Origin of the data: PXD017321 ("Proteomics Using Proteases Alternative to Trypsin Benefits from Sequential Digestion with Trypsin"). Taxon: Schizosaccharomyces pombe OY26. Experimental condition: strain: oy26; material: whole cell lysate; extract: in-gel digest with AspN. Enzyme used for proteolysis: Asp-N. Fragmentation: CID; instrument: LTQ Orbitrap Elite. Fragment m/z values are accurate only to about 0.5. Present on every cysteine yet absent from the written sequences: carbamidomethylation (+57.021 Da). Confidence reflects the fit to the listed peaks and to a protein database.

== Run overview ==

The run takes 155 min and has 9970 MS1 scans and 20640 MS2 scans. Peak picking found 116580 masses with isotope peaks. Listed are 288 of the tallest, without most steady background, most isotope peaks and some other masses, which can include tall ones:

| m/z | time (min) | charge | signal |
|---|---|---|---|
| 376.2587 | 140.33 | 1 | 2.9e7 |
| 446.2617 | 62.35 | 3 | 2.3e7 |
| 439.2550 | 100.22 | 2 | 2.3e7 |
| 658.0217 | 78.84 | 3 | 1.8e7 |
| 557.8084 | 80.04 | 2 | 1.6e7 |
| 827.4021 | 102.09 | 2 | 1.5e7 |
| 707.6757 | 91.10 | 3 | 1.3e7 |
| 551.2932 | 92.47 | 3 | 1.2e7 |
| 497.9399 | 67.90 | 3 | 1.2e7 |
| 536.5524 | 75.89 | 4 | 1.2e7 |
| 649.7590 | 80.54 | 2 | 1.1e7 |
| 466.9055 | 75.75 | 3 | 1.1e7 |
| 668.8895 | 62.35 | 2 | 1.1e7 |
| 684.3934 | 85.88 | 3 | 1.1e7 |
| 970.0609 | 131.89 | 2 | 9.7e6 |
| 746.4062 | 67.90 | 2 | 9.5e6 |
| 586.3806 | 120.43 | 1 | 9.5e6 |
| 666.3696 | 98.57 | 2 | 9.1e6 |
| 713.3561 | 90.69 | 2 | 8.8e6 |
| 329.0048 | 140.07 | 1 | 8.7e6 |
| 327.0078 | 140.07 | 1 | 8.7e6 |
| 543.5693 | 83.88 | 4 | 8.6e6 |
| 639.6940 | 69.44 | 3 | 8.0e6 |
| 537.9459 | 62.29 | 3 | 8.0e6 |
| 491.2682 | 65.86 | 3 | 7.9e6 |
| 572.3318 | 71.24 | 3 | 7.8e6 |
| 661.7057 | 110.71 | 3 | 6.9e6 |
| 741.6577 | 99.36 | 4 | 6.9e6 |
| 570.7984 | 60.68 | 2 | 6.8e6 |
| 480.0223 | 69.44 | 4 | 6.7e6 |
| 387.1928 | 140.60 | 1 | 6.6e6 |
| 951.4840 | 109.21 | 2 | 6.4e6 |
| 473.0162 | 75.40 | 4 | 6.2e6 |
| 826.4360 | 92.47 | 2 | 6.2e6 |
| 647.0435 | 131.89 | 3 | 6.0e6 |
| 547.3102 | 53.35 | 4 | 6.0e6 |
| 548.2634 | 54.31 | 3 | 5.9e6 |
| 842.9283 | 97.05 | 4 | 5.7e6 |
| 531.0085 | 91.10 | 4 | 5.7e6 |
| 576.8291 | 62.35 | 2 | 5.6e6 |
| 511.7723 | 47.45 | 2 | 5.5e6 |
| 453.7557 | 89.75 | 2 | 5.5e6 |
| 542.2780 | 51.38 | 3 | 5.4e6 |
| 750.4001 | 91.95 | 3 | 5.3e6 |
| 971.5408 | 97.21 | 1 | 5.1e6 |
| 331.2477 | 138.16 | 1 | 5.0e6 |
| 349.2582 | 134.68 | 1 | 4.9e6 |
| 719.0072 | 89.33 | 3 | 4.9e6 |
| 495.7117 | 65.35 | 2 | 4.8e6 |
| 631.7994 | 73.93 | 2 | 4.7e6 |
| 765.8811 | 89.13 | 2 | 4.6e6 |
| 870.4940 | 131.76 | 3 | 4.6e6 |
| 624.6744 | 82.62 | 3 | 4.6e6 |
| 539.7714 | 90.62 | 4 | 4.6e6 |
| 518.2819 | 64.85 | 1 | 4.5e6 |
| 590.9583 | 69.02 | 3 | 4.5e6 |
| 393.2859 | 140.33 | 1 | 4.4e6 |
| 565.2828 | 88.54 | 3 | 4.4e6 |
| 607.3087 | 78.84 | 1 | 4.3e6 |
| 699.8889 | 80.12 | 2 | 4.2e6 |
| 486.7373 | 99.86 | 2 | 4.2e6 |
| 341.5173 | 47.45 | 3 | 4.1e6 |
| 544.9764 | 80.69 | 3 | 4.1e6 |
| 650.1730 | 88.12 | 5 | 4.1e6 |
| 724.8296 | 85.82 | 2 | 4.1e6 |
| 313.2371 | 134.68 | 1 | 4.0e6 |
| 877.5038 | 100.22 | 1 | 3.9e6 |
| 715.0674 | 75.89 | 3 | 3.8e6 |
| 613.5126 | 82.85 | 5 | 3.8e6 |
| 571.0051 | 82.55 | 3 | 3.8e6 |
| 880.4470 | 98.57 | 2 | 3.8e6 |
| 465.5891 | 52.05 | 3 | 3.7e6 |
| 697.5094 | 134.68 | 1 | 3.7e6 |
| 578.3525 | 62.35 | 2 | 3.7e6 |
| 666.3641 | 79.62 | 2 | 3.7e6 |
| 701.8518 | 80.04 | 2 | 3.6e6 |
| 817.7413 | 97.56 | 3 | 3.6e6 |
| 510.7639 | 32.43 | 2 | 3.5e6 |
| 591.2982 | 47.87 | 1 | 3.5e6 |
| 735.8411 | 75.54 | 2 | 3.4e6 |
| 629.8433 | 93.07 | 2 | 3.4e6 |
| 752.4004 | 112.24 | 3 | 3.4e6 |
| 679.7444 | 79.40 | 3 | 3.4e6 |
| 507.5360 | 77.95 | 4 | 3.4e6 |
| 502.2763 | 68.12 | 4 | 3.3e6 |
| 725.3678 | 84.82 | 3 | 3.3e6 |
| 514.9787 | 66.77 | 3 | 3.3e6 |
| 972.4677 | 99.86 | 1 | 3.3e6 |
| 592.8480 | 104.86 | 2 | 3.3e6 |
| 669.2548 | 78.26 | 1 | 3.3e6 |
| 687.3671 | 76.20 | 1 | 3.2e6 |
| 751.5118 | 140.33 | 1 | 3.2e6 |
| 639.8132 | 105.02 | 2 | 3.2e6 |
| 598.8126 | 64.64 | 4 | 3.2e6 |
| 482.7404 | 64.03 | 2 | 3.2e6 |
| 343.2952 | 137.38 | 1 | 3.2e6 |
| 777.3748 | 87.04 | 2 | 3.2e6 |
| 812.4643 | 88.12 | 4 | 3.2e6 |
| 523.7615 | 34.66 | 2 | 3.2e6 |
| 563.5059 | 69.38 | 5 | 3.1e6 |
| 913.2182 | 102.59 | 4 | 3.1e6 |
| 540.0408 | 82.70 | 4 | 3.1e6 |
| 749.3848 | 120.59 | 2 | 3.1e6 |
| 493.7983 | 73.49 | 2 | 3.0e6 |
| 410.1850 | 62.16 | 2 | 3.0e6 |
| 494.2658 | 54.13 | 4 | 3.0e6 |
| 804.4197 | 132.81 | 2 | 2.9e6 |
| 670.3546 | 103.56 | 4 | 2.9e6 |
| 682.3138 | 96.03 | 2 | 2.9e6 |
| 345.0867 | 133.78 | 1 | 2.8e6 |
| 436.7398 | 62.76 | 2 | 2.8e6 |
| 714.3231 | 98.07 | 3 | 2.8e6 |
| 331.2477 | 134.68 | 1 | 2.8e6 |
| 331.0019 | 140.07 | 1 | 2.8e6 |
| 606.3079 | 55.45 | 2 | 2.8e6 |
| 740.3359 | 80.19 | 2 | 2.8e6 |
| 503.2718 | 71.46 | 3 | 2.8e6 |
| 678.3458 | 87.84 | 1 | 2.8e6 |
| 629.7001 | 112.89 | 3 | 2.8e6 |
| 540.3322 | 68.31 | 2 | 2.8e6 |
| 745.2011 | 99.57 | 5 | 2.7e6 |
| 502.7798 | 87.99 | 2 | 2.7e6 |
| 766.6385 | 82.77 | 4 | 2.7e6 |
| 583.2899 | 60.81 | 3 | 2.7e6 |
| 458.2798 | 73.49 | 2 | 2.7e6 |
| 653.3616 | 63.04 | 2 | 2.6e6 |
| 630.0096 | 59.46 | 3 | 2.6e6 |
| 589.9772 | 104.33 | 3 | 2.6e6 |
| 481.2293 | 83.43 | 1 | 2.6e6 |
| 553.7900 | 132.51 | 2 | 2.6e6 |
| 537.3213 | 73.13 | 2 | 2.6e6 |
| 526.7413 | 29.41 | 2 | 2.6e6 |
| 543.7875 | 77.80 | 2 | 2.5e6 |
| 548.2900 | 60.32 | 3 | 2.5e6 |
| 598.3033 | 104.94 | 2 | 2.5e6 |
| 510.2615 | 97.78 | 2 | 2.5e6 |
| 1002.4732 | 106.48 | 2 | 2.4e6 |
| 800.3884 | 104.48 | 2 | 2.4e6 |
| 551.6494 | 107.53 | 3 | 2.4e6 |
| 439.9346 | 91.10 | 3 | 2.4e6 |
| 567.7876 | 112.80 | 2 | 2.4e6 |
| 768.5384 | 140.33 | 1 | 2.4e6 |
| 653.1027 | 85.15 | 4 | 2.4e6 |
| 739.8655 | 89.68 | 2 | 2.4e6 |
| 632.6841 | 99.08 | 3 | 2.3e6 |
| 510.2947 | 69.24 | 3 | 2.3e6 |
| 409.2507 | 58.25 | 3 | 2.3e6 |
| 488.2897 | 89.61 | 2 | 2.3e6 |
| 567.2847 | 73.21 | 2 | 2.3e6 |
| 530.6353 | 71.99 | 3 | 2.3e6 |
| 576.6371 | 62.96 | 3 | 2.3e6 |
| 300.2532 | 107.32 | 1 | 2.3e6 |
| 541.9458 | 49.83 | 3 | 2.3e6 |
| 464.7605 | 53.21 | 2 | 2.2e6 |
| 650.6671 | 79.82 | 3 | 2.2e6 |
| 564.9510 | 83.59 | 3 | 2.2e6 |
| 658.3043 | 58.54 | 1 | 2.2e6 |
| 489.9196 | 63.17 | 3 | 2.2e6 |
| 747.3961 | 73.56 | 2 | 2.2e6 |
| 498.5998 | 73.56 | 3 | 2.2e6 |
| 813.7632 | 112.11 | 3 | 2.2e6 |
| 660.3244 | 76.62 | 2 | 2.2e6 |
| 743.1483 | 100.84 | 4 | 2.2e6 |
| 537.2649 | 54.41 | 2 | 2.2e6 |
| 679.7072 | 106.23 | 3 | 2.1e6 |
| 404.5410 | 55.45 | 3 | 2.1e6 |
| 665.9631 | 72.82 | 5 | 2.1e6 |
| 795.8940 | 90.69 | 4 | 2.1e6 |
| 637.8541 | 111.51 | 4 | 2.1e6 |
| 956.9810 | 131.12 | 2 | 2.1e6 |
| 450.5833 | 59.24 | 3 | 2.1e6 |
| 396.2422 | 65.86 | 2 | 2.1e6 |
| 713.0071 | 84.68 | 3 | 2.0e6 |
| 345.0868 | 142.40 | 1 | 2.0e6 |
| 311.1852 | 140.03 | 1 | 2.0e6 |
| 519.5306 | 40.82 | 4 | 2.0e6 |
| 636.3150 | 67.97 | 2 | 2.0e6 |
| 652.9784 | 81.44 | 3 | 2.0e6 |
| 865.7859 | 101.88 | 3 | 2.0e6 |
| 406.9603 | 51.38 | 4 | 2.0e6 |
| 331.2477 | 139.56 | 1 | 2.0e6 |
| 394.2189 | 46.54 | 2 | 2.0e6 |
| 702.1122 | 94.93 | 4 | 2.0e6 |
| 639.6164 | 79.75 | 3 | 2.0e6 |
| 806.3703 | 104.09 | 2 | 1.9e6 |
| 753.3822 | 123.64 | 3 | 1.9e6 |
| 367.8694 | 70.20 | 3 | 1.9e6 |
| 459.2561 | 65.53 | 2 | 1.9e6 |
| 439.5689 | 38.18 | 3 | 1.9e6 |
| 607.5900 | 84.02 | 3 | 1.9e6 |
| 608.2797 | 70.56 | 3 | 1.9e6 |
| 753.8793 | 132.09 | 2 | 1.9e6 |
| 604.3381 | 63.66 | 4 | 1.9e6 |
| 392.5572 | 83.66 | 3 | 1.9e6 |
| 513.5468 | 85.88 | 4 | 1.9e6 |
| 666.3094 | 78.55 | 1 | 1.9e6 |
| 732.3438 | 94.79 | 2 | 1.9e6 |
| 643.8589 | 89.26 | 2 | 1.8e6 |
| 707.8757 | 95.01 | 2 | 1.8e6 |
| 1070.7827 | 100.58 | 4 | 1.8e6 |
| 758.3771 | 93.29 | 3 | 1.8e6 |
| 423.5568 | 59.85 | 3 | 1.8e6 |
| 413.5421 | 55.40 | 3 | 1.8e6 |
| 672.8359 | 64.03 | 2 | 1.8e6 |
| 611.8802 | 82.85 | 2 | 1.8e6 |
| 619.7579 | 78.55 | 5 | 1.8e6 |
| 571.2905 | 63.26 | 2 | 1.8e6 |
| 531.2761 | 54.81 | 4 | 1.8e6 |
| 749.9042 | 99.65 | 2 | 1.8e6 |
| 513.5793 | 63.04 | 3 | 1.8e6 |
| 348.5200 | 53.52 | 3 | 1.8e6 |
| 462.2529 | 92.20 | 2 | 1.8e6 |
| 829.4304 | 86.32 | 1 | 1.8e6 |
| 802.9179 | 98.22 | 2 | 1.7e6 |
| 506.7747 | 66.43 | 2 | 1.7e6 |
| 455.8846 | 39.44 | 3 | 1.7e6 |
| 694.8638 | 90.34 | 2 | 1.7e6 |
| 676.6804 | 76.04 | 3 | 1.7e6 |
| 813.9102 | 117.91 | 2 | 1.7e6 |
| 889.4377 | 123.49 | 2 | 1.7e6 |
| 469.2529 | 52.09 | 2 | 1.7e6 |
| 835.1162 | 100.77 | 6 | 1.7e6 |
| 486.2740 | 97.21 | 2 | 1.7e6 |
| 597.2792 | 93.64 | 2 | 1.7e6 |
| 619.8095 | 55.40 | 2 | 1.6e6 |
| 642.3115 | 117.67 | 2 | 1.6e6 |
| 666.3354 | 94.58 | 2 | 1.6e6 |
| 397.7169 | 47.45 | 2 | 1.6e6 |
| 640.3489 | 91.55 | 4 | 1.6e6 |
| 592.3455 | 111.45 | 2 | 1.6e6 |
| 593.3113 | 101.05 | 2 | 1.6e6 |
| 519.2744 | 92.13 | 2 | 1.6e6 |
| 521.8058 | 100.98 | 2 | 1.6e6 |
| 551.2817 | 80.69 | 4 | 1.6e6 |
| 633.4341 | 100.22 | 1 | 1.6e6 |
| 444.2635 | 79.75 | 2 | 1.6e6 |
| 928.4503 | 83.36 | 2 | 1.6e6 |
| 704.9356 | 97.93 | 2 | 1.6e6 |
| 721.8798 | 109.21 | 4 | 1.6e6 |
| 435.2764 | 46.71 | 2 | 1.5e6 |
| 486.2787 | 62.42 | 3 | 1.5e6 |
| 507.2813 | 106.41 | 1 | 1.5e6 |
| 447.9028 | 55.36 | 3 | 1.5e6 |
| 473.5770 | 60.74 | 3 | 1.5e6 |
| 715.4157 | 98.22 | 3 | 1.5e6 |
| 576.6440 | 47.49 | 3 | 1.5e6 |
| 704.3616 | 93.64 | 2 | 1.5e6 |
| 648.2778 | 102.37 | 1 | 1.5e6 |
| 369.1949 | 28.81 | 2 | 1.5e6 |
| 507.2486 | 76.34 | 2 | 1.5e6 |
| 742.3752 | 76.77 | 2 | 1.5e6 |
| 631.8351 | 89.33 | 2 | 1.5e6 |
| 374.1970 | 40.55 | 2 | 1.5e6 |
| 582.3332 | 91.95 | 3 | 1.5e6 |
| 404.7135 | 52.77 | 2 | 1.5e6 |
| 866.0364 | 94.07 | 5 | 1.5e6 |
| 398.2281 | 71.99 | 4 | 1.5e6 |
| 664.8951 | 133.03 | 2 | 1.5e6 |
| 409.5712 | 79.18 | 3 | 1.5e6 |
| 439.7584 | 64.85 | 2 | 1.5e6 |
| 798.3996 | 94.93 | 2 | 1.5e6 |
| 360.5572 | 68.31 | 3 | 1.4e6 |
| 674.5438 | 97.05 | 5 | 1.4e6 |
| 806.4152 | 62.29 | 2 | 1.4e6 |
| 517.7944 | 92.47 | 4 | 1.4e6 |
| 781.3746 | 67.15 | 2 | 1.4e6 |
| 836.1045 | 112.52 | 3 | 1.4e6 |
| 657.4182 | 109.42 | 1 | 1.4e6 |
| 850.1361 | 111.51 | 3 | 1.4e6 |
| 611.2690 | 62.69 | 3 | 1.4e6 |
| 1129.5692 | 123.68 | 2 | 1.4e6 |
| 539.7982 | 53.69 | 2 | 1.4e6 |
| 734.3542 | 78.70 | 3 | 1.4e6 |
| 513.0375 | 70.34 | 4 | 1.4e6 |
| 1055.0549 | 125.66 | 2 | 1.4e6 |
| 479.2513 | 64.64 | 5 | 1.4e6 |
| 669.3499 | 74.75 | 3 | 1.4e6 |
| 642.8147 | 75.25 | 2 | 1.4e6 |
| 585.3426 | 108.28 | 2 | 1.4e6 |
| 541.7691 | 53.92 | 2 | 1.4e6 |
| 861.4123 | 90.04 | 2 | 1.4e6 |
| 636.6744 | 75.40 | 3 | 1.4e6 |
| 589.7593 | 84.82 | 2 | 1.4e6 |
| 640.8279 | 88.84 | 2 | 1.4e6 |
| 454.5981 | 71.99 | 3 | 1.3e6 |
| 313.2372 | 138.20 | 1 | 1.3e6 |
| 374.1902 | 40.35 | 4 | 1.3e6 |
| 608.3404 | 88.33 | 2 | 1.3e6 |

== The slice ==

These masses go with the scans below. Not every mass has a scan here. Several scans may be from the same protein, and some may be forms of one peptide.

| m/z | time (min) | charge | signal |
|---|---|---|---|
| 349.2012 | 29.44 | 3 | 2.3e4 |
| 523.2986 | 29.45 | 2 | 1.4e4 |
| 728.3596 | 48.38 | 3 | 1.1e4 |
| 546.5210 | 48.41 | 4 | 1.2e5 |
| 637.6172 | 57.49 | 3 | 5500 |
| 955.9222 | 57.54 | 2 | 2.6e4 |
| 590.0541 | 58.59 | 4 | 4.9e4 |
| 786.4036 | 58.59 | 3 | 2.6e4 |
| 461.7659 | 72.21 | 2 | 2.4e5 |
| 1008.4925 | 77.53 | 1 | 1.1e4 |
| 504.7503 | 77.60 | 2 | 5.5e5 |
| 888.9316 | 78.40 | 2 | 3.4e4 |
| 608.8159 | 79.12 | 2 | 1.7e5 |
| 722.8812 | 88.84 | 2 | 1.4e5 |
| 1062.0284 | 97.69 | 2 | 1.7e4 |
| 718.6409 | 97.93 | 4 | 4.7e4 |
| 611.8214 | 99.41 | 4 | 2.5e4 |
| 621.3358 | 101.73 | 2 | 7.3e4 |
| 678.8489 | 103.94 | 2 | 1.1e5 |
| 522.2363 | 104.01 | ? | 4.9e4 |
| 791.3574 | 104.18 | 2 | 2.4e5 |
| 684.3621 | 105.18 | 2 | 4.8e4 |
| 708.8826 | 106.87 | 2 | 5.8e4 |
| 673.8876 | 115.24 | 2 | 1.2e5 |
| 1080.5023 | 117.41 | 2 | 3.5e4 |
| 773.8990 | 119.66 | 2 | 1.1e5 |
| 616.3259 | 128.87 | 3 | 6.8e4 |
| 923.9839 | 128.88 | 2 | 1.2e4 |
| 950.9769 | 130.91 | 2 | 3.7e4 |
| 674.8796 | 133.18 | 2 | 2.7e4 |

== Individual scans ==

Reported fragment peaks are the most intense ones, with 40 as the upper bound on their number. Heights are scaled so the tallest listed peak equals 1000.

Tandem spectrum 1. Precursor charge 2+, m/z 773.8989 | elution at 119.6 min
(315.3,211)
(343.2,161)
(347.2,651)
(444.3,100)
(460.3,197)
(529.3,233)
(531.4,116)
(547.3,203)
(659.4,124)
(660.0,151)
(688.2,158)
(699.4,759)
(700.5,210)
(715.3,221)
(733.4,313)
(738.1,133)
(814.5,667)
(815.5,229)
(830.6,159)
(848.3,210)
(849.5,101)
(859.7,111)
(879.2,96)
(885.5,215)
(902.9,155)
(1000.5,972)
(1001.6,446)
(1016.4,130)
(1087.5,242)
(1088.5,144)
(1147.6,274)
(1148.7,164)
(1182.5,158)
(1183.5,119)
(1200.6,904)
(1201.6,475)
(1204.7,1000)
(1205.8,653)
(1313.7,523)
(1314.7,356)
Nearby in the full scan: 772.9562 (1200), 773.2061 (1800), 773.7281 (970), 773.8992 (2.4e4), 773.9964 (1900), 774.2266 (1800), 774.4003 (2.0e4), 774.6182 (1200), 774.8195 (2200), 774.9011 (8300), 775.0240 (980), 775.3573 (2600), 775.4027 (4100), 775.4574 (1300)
Fragment assignments:
347.2 y3
460.3 y4
531.4 y5
699.4 y7
814.5 y8
1000.5 y9
1147.6 y10
1204.7 y11
659.4 y12(2+)
688.2 y13(2+)
343.2 b4
547.3 b6
733.4 b7
848.3 b8
1016.4 b10
1087.5 b11
1200.6 b12
1313.7 b13
529.3 b6-H2O
715.3 b7-H2O
1182.5 b12-H2O
315.3 a4
700.5 y7 isotope
815.5 y8 isotope
1001.6 y9 isotope
1088.5 b11 isotope
1148.7 y10 isotope
1183.5 b12-H2O isotope
1201.6 b12 isotope
1205.8 y11 isotope
1314.7 b13 isotope
Assignment: DGGIGFWDPAAILKS
Est. probability: 99%
Protein: Protein transport protein sec31 (sec31, O13637)

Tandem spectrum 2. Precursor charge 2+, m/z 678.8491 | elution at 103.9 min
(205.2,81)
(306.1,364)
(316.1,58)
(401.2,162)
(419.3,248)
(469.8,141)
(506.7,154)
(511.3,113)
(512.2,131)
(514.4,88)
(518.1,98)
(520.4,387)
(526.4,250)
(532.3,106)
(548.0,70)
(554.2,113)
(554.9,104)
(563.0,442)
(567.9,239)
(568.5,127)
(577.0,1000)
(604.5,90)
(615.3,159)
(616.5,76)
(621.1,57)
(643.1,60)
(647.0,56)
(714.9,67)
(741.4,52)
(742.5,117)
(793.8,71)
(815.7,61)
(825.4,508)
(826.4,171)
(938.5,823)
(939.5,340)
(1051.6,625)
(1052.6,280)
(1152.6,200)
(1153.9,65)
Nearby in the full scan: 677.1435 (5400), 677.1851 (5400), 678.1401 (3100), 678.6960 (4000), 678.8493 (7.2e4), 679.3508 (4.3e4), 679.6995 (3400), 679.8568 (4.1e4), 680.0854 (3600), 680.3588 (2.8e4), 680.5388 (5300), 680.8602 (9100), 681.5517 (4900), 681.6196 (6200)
Fragment assignments:
205.2 y1
306.1 y2
419.3 y3
532.3 y4
742.5 y6
615.3 b5
825.4 b7
938.5 b8
469.8 b8(2+)
1051.6 b9
526.4 b9(2+)
1152.6 b10
577.0 b10(2+)
401.2 y3-H2O
514.4 y4-H2O
554.9 y9-H2O(2+)
616.5 b5 isotope
826.4 b7 isotope
939.5 b8 isotope
1052.6 b9 isotope
Assignment: DDNRNPIILTW
Est. probability: 99%
Protein: Protein transport protein sec31 (sec31, O13637)

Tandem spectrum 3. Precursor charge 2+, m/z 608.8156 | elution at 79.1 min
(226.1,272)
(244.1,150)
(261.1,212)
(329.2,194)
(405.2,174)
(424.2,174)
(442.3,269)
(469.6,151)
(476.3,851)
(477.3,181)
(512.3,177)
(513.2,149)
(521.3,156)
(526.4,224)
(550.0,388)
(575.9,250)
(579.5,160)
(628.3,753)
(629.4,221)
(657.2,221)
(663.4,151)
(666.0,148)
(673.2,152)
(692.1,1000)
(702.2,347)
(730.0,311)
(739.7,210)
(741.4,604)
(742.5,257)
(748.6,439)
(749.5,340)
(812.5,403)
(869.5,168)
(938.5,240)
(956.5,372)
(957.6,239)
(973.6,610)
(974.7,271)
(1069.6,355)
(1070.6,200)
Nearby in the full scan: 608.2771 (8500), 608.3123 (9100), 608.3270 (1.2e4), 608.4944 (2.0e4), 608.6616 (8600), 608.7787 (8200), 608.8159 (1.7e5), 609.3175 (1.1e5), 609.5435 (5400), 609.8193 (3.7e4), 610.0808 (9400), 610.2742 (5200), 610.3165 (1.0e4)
Fragment assignments:
261.1 y2
405.2 y4
476.3 y5
973.6 y10
244.1 b2
628.3 b6
741.4 b7
812.5 b8
869.5 b9
956.5 b10
1069.6 b11
226.1 b2-H2O
512.3 b5-NH3
938.5 b10-H2O
477.3 y5 isotope
629.4 b6 isotope
742.5 b7 isotope
957.6 b10 isotope
974.7 y10 isotope
1070.6 b11 isotope
Assignment: DKPMGVIAGSLE
Est. probability: 99%
Protein: Protein transport protein sec31 (sec31, O13637)

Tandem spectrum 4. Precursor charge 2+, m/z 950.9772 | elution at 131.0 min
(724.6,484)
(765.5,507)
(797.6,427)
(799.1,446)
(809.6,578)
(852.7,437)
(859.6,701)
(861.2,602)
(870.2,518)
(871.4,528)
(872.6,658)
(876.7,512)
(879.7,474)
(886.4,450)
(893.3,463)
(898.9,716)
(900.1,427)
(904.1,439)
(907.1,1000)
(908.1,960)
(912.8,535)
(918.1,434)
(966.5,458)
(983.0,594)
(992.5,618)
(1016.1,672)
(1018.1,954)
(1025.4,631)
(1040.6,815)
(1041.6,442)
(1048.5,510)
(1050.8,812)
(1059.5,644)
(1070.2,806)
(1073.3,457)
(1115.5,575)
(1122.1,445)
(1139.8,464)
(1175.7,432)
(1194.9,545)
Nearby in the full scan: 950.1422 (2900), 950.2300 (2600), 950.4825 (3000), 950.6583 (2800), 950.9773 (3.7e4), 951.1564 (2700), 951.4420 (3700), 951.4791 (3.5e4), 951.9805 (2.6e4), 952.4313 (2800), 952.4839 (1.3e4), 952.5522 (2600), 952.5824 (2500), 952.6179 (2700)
Fragment assignments: none made
Assignment: unidentified

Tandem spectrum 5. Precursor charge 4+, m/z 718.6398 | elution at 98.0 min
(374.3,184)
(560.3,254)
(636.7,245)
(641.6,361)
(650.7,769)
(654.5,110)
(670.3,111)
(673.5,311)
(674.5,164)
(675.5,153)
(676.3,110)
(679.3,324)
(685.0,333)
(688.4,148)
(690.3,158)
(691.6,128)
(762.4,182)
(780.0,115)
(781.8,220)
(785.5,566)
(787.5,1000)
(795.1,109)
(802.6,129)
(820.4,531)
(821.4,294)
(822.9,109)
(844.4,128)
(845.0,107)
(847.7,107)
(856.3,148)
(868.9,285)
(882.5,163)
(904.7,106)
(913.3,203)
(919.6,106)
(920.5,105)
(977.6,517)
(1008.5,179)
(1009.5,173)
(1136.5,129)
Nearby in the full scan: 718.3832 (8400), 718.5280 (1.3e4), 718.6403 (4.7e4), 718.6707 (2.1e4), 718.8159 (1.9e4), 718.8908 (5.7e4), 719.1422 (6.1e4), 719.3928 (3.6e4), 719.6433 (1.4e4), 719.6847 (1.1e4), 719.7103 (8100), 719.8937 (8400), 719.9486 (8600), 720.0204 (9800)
Fragment assignments:
374.3 y4
560.3 y6
673.5 y7
820.4 y8
919.6 y9
868.9 y16(2+)
844.4 y22(3+)
1008.5 b8
1136.5 b9
650.7 b10(2+)
856.3 b14(2+)
685.0 b17(3+)
674.5 y7 isotope
821.4 y8 isotope
Assignment: DLLARYFEKYPENANKVFLSVKGGL
Est. probability: 90%
Protein: Pyridoxal reductase (plr1, O14295)

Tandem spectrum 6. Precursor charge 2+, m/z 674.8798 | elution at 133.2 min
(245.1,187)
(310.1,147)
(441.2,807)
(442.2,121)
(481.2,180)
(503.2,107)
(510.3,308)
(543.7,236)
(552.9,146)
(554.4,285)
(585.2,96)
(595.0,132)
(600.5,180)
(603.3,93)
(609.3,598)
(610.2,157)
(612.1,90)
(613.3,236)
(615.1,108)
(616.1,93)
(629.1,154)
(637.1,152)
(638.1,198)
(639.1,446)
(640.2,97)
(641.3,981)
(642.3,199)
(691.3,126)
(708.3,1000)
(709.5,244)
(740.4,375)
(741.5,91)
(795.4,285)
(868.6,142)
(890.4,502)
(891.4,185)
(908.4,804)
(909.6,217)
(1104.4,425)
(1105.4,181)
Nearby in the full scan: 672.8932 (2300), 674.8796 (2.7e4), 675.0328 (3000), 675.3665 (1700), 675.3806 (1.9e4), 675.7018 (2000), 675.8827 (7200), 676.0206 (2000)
Fragment assignments:
245.1 y2
441.2 y4
554.4 y5
641.3 y6
740.4 y7
868.6 y8
481.2 b4
609.3 b5
708.3 b6
795.4 b7
908.4 b8
1104.4 b10
691.3 b6-NH3
890.4 b8-H2O
442.2 y4 isotope
610.2 b5 isotope
642.3 y6 isotope
741.5 y7 isotope
909.6 b8 isotope
1105.4 b10 isotope
Assignment: DAFFQVSLPVLL
Est. probability: 99%
Protein: Probable prefoldin subunit 4 (SPAC227.05, Q9UTD4)

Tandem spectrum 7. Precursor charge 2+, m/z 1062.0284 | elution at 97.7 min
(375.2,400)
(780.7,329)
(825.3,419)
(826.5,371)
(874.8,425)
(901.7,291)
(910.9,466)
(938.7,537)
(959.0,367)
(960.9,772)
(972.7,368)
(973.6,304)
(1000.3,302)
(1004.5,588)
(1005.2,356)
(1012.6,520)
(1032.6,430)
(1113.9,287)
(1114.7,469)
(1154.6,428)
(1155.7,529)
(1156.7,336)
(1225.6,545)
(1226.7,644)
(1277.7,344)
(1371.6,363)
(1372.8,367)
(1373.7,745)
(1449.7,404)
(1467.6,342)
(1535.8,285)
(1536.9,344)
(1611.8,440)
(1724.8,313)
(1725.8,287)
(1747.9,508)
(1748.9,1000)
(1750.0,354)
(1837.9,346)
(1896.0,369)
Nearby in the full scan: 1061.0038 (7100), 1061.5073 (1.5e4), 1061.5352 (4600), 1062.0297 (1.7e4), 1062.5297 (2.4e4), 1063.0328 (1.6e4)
Fragment assignments:
1114.7 y11
1277.7 y12
1449.7 y14
1004.5 y20(2+)
1467.6 b14
1611.8 b16
1724.8 b17
1837.9 b18
1725.8 b17 isotope
Assignment: DEASASIATYKSENGSILGPL
Est. probability: 90%
Protein: Protein transport protein sec31 (sec31, O13637)

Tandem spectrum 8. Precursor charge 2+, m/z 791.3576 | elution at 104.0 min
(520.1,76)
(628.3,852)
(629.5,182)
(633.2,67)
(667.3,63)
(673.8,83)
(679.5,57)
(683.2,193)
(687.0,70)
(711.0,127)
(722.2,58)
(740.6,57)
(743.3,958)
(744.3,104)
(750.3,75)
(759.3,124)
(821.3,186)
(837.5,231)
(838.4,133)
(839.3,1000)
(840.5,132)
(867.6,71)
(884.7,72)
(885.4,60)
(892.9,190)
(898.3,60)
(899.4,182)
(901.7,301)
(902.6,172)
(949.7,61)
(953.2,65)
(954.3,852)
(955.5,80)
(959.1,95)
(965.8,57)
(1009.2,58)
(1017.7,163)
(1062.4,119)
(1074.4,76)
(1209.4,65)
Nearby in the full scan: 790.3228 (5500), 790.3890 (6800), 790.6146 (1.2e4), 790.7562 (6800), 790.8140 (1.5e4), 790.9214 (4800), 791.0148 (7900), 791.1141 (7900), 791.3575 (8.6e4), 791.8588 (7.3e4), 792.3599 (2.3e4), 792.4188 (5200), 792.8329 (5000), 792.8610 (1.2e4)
Fragment assignments:
628.3 y6
743.3 y7
899.4 y9
1062.4 y10
1209.4 y11
520.1 b5
683.2 b6
839.3 b8
954.3 b9
722.2 b7-H2O
821.3 b8-H2O
629.5 y6 isotope
744.3 y7 isotope
840.5 b8 isotope
955.5 b9 isotope
Assignment: DAGEFYGVDPPTSNL
Est. probability: 90%
Protein: Pyridoxal reductase (plr1, O14295)

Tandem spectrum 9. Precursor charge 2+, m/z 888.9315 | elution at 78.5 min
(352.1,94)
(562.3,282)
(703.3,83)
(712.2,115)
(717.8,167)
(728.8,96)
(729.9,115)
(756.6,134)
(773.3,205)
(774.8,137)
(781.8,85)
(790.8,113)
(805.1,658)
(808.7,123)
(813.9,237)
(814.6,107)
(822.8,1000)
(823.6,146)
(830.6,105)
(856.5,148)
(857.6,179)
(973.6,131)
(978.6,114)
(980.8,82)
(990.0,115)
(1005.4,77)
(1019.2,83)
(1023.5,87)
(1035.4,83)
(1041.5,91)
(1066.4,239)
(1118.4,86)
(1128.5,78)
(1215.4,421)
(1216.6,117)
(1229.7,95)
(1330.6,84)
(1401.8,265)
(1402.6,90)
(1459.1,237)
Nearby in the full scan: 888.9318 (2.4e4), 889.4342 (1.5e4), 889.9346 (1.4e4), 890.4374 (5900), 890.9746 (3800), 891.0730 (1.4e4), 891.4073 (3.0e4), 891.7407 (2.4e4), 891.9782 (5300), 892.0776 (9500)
Fragment assignments:
1118.4 y11
1215.4 y12
352.1 b3
562.3 b5
756.6 b7
1041.5 b10
1128.5 b11
1229.7 b12
1330.6 b13
1401.8 b14
729.9 b15(2+)
1023.5 b10-H2O
822.8 b16(2+) or y16-H2O(2+)
1402.6 b14 isotope
Assignment: DVHPLPPPSTSTTAGWN
Est. probability: 99%
Protein: Protein transport protein sec31 (sec31, O13637)

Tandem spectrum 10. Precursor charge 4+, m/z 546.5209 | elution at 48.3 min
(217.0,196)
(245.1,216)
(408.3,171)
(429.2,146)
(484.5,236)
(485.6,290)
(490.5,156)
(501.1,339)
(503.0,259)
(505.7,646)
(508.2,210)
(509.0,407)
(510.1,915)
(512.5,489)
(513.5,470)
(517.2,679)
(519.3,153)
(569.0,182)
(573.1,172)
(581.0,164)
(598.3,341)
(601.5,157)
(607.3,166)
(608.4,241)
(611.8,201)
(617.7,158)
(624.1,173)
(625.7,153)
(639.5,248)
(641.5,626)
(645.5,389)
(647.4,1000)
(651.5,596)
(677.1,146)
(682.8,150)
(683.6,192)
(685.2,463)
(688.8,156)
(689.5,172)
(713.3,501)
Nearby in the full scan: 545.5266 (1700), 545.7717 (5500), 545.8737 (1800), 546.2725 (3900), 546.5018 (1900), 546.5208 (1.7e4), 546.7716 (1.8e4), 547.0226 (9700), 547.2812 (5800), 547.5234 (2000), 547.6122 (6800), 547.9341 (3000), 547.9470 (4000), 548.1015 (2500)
Fragment assignments:
490.5 y4
598.3 y10(2+)
641.5 y11(2+)
685.2 y12(2+)
581.0 y15(3+)
647.4 y17(3+)
245.1 b2
408.3 b7(2+)
217.0 a2
Assignment: DEAKSFHSSAKFQTEKEIT
Est. probability: 99%
Protein: Protein transport protein sec31 (sec31, O13637)

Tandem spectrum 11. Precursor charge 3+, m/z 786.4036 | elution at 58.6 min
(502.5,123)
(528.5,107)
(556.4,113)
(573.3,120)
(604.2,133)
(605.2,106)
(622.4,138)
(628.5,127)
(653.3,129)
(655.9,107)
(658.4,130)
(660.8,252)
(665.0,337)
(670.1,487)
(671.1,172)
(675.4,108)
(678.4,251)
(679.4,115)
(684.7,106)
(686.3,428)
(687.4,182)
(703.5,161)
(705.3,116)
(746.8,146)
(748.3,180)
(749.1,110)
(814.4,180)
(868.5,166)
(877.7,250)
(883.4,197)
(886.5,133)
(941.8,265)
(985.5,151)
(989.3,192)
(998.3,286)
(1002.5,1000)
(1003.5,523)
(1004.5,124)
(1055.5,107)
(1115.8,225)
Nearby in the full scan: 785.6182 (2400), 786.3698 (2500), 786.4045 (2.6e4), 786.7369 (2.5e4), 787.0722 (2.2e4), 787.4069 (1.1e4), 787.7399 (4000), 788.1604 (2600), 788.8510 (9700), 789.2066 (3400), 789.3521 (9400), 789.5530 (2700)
Fragment assignments:
604.2 y5
675.4 y6
1002.5 y9
705.3 y19(3+)
748.3 y20(3+)
573.3 b5
686.3 b6
814.4 b7
678.4 b12(2+)
877.7 b16(2+)
941.8 b17(2+)
998.3 b18(2+)
985.5 y9-NH3
868.5 b16-H2O(2+)
658.4 y6-NH3 or a6
687.4 b6 isotope
1003.5 y9 isotope
Assignment: DEARTLKNQGELPETAKINET
Est. probability: 99%
Protein: Eukaryotic translation initiation factor 1A (tif11, P55877)

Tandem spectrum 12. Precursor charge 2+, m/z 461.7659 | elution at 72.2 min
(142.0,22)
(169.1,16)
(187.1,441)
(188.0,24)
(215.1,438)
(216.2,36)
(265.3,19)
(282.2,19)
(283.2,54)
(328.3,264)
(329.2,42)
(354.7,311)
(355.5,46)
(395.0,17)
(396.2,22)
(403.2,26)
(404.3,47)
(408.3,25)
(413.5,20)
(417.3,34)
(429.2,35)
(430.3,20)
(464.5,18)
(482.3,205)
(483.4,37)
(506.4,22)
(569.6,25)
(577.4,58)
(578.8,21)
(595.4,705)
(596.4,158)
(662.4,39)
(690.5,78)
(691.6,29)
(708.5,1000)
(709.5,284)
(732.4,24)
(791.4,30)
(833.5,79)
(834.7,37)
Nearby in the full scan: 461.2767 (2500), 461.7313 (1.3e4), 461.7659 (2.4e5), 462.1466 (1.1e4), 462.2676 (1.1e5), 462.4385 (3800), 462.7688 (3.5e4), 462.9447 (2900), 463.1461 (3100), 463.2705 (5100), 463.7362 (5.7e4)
Fragment assignments:
482.3 y4
595.4 y5
708.5 y6
354.7 y6(2+)
404.3 y7(2+)
215.1 b2
328.3 b3
732.4 b6
833.5 b7
577.4 y5-H2O
690.5 y6-H2O
187.1 a2
483.4 y4 isotope
596.4 y5 isotope
691.6 y6-H2O isotope
709.5 y6 isotope
Assignment: DVILKYTA
Est. probability: 99%
Protein: Eukaryotic translation initiation factor 1A (tif11, P55877)

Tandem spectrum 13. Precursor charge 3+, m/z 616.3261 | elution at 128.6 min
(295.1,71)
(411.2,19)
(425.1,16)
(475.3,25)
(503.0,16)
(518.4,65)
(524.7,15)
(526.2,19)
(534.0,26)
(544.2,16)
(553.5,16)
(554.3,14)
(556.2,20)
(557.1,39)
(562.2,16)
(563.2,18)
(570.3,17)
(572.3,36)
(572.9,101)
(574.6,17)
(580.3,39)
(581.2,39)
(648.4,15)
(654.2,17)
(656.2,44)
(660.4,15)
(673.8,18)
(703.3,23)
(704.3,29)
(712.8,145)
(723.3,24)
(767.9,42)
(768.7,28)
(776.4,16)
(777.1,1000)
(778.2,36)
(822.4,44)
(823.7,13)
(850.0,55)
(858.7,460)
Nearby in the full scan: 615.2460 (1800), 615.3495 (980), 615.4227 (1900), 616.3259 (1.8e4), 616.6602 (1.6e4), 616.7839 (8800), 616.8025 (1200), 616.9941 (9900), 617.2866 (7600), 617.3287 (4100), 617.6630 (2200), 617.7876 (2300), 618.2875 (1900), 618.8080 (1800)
Fragment assignments:
295.1 y2
704.3 b6
534.0 b9(2+)
656.2 b11(2+)
712.8 b12(2+)
777.1 b13(2+)
858.7 b14(2+)
Assignment: DLKEFAKSFPFLEYL
Est. probability: 90%
Protein: Pyridoxal reductase (plr1, O14295)

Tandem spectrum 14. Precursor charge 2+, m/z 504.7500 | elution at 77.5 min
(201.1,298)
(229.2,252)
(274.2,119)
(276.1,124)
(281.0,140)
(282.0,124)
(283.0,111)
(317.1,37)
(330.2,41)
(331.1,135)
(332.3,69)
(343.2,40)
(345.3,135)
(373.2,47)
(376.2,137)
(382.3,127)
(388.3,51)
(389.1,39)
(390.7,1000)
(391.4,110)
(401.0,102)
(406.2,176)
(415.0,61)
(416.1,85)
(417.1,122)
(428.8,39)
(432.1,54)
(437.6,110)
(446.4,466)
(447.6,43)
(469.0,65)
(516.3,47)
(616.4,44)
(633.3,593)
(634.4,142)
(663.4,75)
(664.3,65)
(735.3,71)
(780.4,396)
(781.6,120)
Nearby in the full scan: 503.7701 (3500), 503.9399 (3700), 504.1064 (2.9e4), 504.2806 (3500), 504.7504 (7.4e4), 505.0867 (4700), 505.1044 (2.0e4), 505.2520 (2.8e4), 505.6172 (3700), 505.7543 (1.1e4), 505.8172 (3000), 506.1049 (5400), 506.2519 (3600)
Fragment assignments:
274.2 y2
345.3 y3
633.3 y5
317.1 y5(2+)
780.4 y6
390.7 y6(2+)
229.2 b2
376.2 b3
664.3 b5
735.3 b6
446.4 b7(2+)
616.4 y5-NH3
201.1 a2
634.4 y5 isotope
781.6 y6 isotope
Assignment: DLFQCARV
Est. probability: 99%
Protein: Pyridoxal reductase (plr1, O14295) (or a close relative)

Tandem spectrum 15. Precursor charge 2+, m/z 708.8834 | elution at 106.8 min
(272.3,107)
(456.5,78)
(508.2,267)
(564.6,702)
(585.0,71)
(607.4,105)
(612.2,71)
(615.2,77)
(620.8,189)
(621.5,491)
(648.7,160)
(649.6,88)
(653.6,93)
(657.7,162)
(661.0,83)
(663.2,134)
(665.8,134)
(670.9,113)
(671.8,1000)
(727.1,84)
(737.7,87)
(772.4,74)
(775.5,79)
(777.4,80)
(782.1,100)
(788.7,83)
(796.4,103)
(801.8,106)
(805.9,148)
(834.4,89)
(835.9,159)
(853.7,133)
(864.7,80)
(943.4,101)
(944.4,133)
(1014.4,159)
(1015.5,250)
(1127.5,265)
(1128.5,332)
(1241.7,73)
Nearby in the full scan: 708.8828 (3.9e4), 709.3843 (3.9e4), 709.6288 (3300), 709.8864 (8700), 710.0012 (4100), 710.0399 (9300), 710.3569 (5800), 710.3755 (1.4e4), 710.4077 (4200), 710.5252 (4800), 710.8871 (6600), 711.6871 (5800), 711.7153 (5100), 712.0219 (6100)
Fragment assignments:
943.4 b8
1014.4 b9
1127.5 b10
564.6 b10(2+)
620.8 b11(2+)
671.8 b12(2+)
456.5 y5-H2O
796.4 b7-H2O
Assignment: DLEKNITEALLTG
Est. probability: 75%
Protein: Protein transport protein sec31 (sec31, O13637), if the peptide is right

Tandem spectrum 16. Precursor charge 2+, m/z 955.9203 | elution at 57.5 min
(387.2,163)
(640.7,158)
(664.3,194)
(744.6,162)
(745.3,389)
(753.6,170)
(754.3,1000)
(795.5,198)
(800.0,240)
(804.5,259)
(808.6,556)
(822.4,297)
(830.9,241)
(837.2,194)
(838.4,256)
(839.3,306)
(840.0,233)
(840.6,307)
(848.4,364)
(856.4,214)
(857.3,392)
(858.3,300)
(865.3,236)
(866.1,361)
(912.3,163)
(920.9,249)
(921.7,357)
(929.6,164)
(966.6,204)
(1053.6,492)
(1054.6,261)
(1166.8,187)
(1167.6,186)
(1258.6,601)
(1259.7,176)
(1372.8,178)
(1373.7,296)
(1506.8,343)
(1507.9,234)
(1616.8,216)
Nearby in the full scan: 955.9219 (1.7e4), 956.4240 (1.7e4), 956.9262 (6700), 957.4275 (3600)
Fragment assignments:
838.4 y7
966.6 y8
1053.6 y9
1506.8 y13
754.3 y13(2+)
804.5 y14(2+)
745.3 b7
1258.6 b12
1372.8 b13
808.6 b15(2+)
865.3 b16(2+)
795.5 y14-H2O(2+)
387.2 b4-H2O
1054.6 y9 isotope
1259.7 b12 isotope
1507.9 y13 isotope
Assignment: DSTTPNELSKNANNENY
Est. probability: 99%
Protein: Protein transport protein sec31 (sec31, O13637)

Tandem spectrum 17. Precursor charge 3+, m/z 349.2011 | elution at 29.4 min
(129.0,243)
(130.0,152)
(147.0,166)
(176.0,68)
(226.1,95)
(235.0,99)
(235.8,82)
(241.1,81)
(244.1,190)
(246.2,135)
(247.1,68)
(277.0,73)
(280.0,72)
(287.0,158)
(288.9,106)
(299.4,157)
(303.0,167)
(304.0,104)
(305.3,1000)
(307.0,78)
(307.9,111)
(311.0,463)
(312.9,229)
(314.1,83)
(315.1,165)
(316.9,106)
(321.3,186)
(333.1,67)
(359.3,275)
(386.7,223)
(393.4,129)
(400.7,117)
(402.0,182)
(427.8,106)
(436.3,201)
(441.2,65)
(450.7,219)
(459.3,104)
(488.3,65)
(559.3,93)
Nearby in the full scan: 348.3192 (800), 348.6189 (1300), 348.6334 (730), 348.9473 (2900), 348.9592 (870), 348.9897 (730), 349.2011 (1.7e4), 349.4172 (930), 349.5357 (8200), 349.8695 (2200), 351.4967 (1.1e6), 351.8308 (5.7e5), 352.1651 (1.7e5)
Fragment assignments:
147.0 y1
246.2 y2
359.3 y3
488.3 y4
559.3 y5
402.0 y7(2+)
311.0 y8(3+)
400.7 b7(2+)
226.1 b2-H2O
441.2 b8-H2O(2+)
244.1 b2 or b4(2+)
Assignment: DKKDAEIVK
Est. probability: 99%
Protein: Protein transport protein sec31 (sec31, O13637)

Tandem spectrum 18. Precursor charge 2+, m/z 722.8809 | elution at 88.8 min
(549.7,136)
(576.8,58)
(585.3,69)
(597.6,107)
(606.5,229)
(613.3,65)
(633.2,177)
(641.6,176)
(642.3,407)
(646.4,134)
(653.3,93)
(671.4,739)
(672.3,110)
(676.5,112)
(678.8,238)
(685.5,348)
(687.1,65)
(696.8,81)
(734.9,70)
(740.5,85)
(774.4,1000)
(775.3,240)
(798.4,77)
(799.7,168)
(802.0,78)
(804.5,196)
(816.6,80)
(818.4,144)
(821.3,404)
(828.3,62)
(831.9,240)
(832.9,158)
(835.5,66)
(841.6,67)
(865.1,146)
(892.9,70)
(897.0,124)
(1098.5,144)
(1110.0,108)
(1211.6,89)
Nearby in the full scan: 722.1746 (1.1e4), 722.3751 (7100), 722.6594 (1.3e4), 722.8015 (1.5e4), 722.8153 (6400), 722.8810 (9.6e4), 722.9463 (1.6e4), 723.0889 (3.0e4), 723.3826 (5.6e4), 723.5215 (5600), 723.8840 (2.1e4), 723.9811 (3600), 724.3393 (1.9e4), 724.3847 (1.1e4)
Fragment assignments:
671.4 y7
646.4 b5
774.4 b6
1098.5 b9
549.7 b9(2+)
1211.6 b10
606.5 b10(2+)
642.3 b11(2+)
685.5 b12(2+)
653.3 y7-H2O
672.3 y7 isotope
775.3 b6 isotope
Assignment: DFNRLQPNLLASG
Est. probability: 99%
Protein: Protein transport protein sec31 (sec31, O13637)

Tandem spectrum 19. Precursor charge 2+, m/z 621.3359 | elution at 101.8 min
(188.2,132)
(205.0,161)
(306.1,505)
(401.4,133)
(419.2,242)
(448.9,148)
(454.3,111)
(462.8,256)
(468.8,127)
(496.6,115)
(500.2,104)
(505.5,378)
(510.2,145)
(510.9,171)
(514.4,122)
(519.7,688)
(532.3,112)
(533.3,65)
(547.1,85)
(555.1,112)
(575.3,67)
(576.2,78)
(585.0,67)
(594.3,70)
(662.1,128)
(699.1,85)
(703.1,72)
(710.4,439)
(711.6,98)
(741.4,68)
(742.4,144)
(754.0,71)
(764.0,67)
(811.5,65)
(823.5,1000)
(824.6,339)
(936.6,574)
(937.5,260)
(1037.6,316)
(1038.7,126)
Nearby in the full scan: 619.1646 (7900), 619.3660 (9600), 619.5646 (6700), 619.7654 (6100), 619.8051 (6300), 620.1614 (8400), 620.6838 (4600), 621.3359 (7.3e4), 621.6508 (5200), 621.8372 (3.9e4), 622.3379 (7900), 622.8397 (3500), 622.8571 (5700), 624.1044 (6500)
Compared with scan 2, the neutral mass is about 115.03 Da lighter. Recurring here: that scan's y1, y2, y3, y4 and y6. Shifted by that mass, divided by the ion's charge: scan 2's b5 to 500.2 (b4 here), b7 to 710.4 (b6 here), b8 to 823.5 (b7 here), b9 to 936.6 (b8 here), b9(2+) to 468.8 (b8(2+) here).
Fragment assignments:
205.0 y1
306.1 y2
419.2 y3
532.3 y4
742.4 y6
500.2 b4
710.4 b6
823.5 b7
936.6 b8
468.8 b8(2+)
1037.6 b9
514.4 y4-H2O
555.1 y9-H2O(2+)
824.6 b7 isotope
937.5 b8 isotope
1038.7 b9 isotope
Assignment: DNRNPIILTW
Est. probability: 99%
Protein: Protein transport protein sec31 (sec31, O13637)

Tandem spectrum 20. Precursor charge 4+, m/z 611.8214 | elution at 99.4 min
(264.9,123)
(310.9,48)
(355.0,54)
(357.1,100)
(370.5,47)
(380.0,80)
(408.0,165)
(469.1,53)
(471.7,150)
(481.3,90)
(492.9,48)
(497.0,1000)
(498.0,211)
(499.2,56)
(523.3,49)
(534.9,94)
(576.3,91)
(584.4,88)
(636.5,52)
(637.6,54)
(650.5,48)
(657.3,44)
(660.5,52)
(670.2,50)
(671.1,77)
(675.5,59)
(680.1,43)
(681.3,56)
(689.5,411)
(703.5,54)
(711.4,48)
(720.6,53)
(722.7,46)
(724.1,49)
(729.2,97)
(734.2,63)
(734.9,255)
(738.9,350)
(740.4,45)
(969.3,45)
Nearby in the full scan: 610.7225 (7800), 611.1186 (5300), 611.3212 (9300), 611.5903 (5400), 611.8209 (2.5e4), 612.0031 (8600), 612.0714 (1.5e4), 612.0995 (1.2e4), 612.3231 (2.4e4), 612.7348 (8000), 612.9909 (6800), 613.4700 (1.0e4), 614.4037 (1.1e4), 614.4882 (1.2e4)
Fragment assignments:
523.3 y5
636.5 y6
660.5 y12(2+)
738.9 y14(2+)
670.2 b5
969.3 b7
534.9 b8(2+)
Assignment: DQCEHWIVGVTRLITLSKSTT
Est. probability: 99%
Protein: Protein transport protein sec31 (sec31, O13637)

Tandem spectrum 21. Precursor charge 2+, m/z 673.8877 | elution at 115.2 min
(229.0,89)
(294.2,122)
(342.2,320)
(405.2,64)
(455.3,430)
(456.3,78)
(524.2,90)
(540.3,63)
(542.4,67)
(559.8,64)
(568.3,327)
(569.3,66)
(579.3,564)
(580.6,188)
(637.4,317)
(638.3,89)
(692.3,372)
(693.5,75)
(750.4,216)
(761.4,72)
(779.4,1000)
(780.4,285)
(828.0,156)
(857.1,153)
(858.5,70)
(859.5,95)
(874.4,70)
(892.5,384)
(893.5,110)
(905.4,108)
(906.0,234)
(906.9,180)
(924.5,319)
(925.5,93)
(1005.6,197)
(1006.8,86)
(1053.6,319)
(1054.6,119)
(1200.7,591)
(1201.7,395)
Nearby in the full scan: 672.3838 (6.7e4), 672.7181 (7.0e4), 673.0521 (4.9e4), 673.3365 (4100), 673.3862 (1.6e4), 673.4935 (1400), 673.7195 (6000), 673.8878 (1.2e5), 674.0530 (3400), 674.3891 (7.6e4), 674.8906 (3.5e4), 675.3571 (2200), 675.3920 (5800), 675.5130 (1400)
Fragment assignments:
294.2 y2
579.3 y4
692.3 y5
779.4 y6
892.5 y7
1005.6 y8
559.8 y9(2+)
229.0 b2
342.2 b3
455.3 b4
568.3 b5
924.5 b8
1053.6 b9
1200.7 b10
405.2 y3-H2O
761.4 y6-H2O
874.4 y7-H2O
637.4 b6-H2O
750.4 b7-H2O
540.3 a5
456.3 b4 isotope
569.3 b5 isotope
638.3 b6-H2O isotope
693.5 y5 isotope
780.4 y6 isotope
893.5 y7 isotope
925.5 b8 isotope
1006.8 y8 isotope
1054.6 b9 isotope
1201.7 b10 isotope
Assignment: DIILLSLREFQ
Est. probability: 99%
Protein: Eukaryotic translation initiation factor 1A (tif11, P55877)

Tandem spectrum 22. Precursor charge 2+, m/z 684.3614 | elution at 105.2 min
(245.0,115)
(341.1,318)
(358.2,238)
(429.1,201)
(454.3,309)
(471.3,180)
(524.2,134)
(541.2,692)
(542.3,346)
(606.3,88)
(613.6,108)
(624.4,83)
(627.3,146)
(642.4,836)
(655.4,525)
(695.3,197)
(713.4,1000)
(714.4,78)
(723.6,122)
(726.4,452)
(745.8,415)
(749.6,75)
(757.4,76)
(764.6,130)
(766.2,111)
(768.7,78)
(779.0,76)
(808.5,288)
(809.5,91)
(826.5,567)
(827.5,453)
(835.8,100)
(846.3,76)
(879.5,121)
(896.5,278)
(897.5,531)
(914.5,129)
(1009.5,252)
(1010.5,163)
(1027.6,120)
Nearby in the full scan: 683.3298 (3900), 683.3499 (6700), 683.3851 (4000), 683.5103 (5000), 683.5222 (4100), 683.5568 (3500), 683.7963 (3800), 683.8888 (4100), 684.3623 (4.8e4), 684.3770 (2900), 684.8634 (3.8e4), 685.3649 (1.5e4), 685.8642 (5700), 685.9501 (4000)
Fragment assignments:
341.1 y3
454.3 y4
541.2 y5
642.4 y6
713.4 y7
826.5 y8
897.5 y9
1010.5 y10
245.0 b2
358.2 b3
471.3 b4
655.4 b6
726.4 b7
914.5 b9
1027.6 b10
624.4 y6-H2O
695.3 y7-H2O
808.5 y8-H2O
879.5 y9-H2O
896.5 b9-H2O
1009.5 b10-H2O
524.2 y5-NH3 or b5-H2O
627.3 a6 or y12(2+)
714.4 y7 isotope
Assignment: DELLALATSLNAH
Est. probability: 99%
Protein: Protein transport protein sec31 (sec31, O13637)

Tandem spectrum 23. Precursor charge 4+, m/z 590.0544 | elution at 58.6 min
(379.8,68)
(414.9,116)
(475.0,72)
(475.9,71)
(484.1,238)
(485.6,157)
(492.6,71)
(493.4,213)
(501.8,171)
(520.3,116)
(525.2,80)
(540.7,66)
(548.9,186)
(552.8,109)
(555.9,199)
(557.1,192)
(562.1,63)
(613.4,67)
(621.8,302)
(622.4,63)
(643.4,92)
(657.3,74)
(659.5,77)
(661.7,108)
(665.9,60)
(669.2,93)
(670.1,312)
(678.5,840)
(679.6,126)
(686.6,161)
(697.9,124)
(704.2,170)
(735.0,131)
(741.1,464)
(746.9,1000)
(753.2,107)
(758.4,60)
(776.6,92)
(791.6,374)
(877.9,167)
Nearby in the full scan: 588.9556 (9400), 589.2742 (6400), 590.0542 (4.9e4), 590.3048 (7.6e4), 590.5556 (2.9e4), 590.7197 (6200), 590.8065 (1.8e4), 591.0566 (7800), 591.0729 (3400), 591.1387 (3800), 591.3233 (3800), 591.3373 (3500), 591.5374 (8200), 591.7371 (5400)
Fragment assignments:
776.6 y7
501.8 y9(2+)
621.8 b11(2+)
678.5 b12(2+)
791.6 b14(2+)
877.9 b16(2+)
746.9 b20(3+)
657.3 y6-H2O
758.4 y7-H2O
Assignment: DEARTLKNQGELPETAKINET
Est. probability: 99%
Protein: Eukaryotic translation initiation factor 1A (tif11, P55877)

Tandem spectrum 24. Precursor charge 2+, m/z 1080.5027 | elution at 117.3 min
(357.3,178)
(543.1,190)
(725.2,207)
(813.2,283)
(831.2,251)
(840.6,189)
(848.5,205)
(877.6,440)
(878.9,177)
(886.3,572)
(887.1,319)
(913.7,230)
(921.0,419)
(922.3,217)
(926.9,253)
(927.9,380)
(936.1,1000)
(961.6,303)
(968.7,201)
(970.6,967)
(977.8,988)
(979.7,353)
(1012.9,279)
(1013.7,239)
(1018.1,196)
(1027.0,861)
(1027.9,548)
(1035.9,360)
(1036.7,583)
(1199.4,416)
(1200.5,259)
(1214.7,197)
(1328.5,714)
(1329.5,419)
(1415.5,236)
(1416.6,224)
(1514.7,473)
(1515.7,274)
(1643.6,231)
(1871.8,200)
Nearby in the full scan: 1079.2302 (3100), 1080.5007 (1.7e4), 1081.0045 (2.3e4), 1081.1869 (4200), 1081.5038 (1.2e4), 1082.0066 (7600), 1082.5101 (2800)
Fragment assignments:
961.6 y9
1199.4 b11
1328.5 b12
1415.5 b13
1514.7 b14
886.3 b16(2+)
936.1 b17(2+)
979.7 b18(2+)
1035.9 b19(2+)
926.9 b17-H2O(2+)
1200.5 b11 isotope
1329.5 b12 isotope
1416.6 b13 isotope
1515.7 b14 isotope
Assignment: DDDSSFYGKLAESVQEVSIA
Est. probability: 90%
Protein: Protein transport protein sec31 (sec31, O13637)

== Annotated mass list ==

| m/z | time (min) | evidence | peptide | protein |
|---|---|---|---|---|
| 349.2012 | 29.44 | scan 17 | DKKDAEIVK | sec31 |
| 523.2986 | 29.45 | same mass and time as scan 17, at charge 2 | DKKDAEIVK | sec31 |
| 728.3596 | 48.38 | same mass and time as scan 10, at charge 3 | DEAKSFHSSAKFQTEKEIT | sec31 |
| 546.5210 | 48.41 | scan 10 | DEAKSFHSSAKFQTEKEIT | sec31 |
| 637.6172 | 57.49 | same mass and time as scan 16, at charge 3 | DSTTPNELSKNANNENY | sec31 |
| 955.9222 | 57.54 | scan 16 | DSTTPNELSKNANNENY | sec31 |
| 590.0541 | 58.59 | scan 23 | DEARTLKNQGELPETAKINET | tif11 |
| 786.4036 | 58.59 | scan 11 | DEARTLKNQGELPETAKINET | tif11 |
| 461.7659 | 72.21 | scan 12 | DVILKYTA | tif11 |
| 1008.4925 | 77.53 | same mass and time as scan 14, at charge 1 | DLFQCARV | plr1 (or a close relative) |
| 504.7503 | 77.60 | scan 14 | DLFQCARV | plr1 (or a close relative) |
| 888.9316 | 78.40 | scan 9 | DVHPLPPPSTSTTAGWN | sec31 |
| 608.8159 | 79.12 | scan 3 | DKPMGVIAGSLE | sec31 |
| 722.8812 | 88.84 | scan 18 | DFNRLQPNLLASG | sec31 |
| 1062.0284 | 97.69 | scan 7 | DEASASIATYKSENGSILGPL | sec31 |
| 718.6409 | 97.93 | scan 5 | DLLARYFEKYPENANKVFLSVKGGL | plr1 |
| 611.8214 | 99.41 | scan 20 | DQCEHWIVGVTRLITLSKSTT | sec31 |
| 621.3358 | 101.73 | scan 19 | DNRNPIILTW | sec31 |
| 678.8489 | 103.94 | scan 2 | DDNRNPIILTW | sec31 |
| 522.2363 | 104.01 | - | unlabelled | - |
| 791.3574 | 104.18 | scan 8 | DAGEFYGVDPPTSNL | plr1 |
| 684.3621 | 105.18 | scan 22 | DELLALATSLNAH | sec31 |
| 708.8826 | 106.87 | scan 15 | DLEKNITEALLTG (uncertain) | sec31, if the peptide is right |
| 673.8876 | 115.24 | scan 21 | DIILLSLREFQ | tif11 |
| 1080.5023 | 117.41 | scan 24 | DDDSSFYGKLAESVQEVSIA | sec31 |
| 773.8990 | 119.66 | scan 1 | DGGIGFWDPAAILKS | sec31 |
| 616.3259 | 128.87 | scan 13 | DLKEFAKSFPFLEYL | plr1 |
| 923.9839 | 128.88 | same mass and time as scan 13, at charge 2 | DLKEFAKSFPFLEYL | plr1 |
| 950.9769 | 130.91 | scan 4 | unlabelled | - |
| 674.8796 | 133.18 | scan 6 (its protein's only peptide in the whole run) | DAFFQVSLPVLL | SPAC227.05 (rests on one peptide) |

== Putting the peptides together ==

- Scans 1, 2, 3, 7, 9, 10, 16, 17, 18, 19, 20, 22 and 24: 13 peptides of Protein transport protein sec31 (sec31, O13637). These scans cover residues 76-136, 234-244, 417-435, 496-541, 847-863, 1174-1186 and 1204-1224 of its 1224 residues. Scan 15 may belong here too.
- Scans 5, 8, 13 and 14: 4 peptides of Pyridoxal reductase (plr1, O14295). These scans cover residues 47-86, 118-125 and 219-233 of its 333 residues. 1 of the peptides could also come from a close relative.
- Scans 11, 12, 21 and 23: 3 peptides of Eukaryotic translation initiation factor 1A (tif11, P55877). These scans cover residues 75-85 and 90-118 of its 138 residues.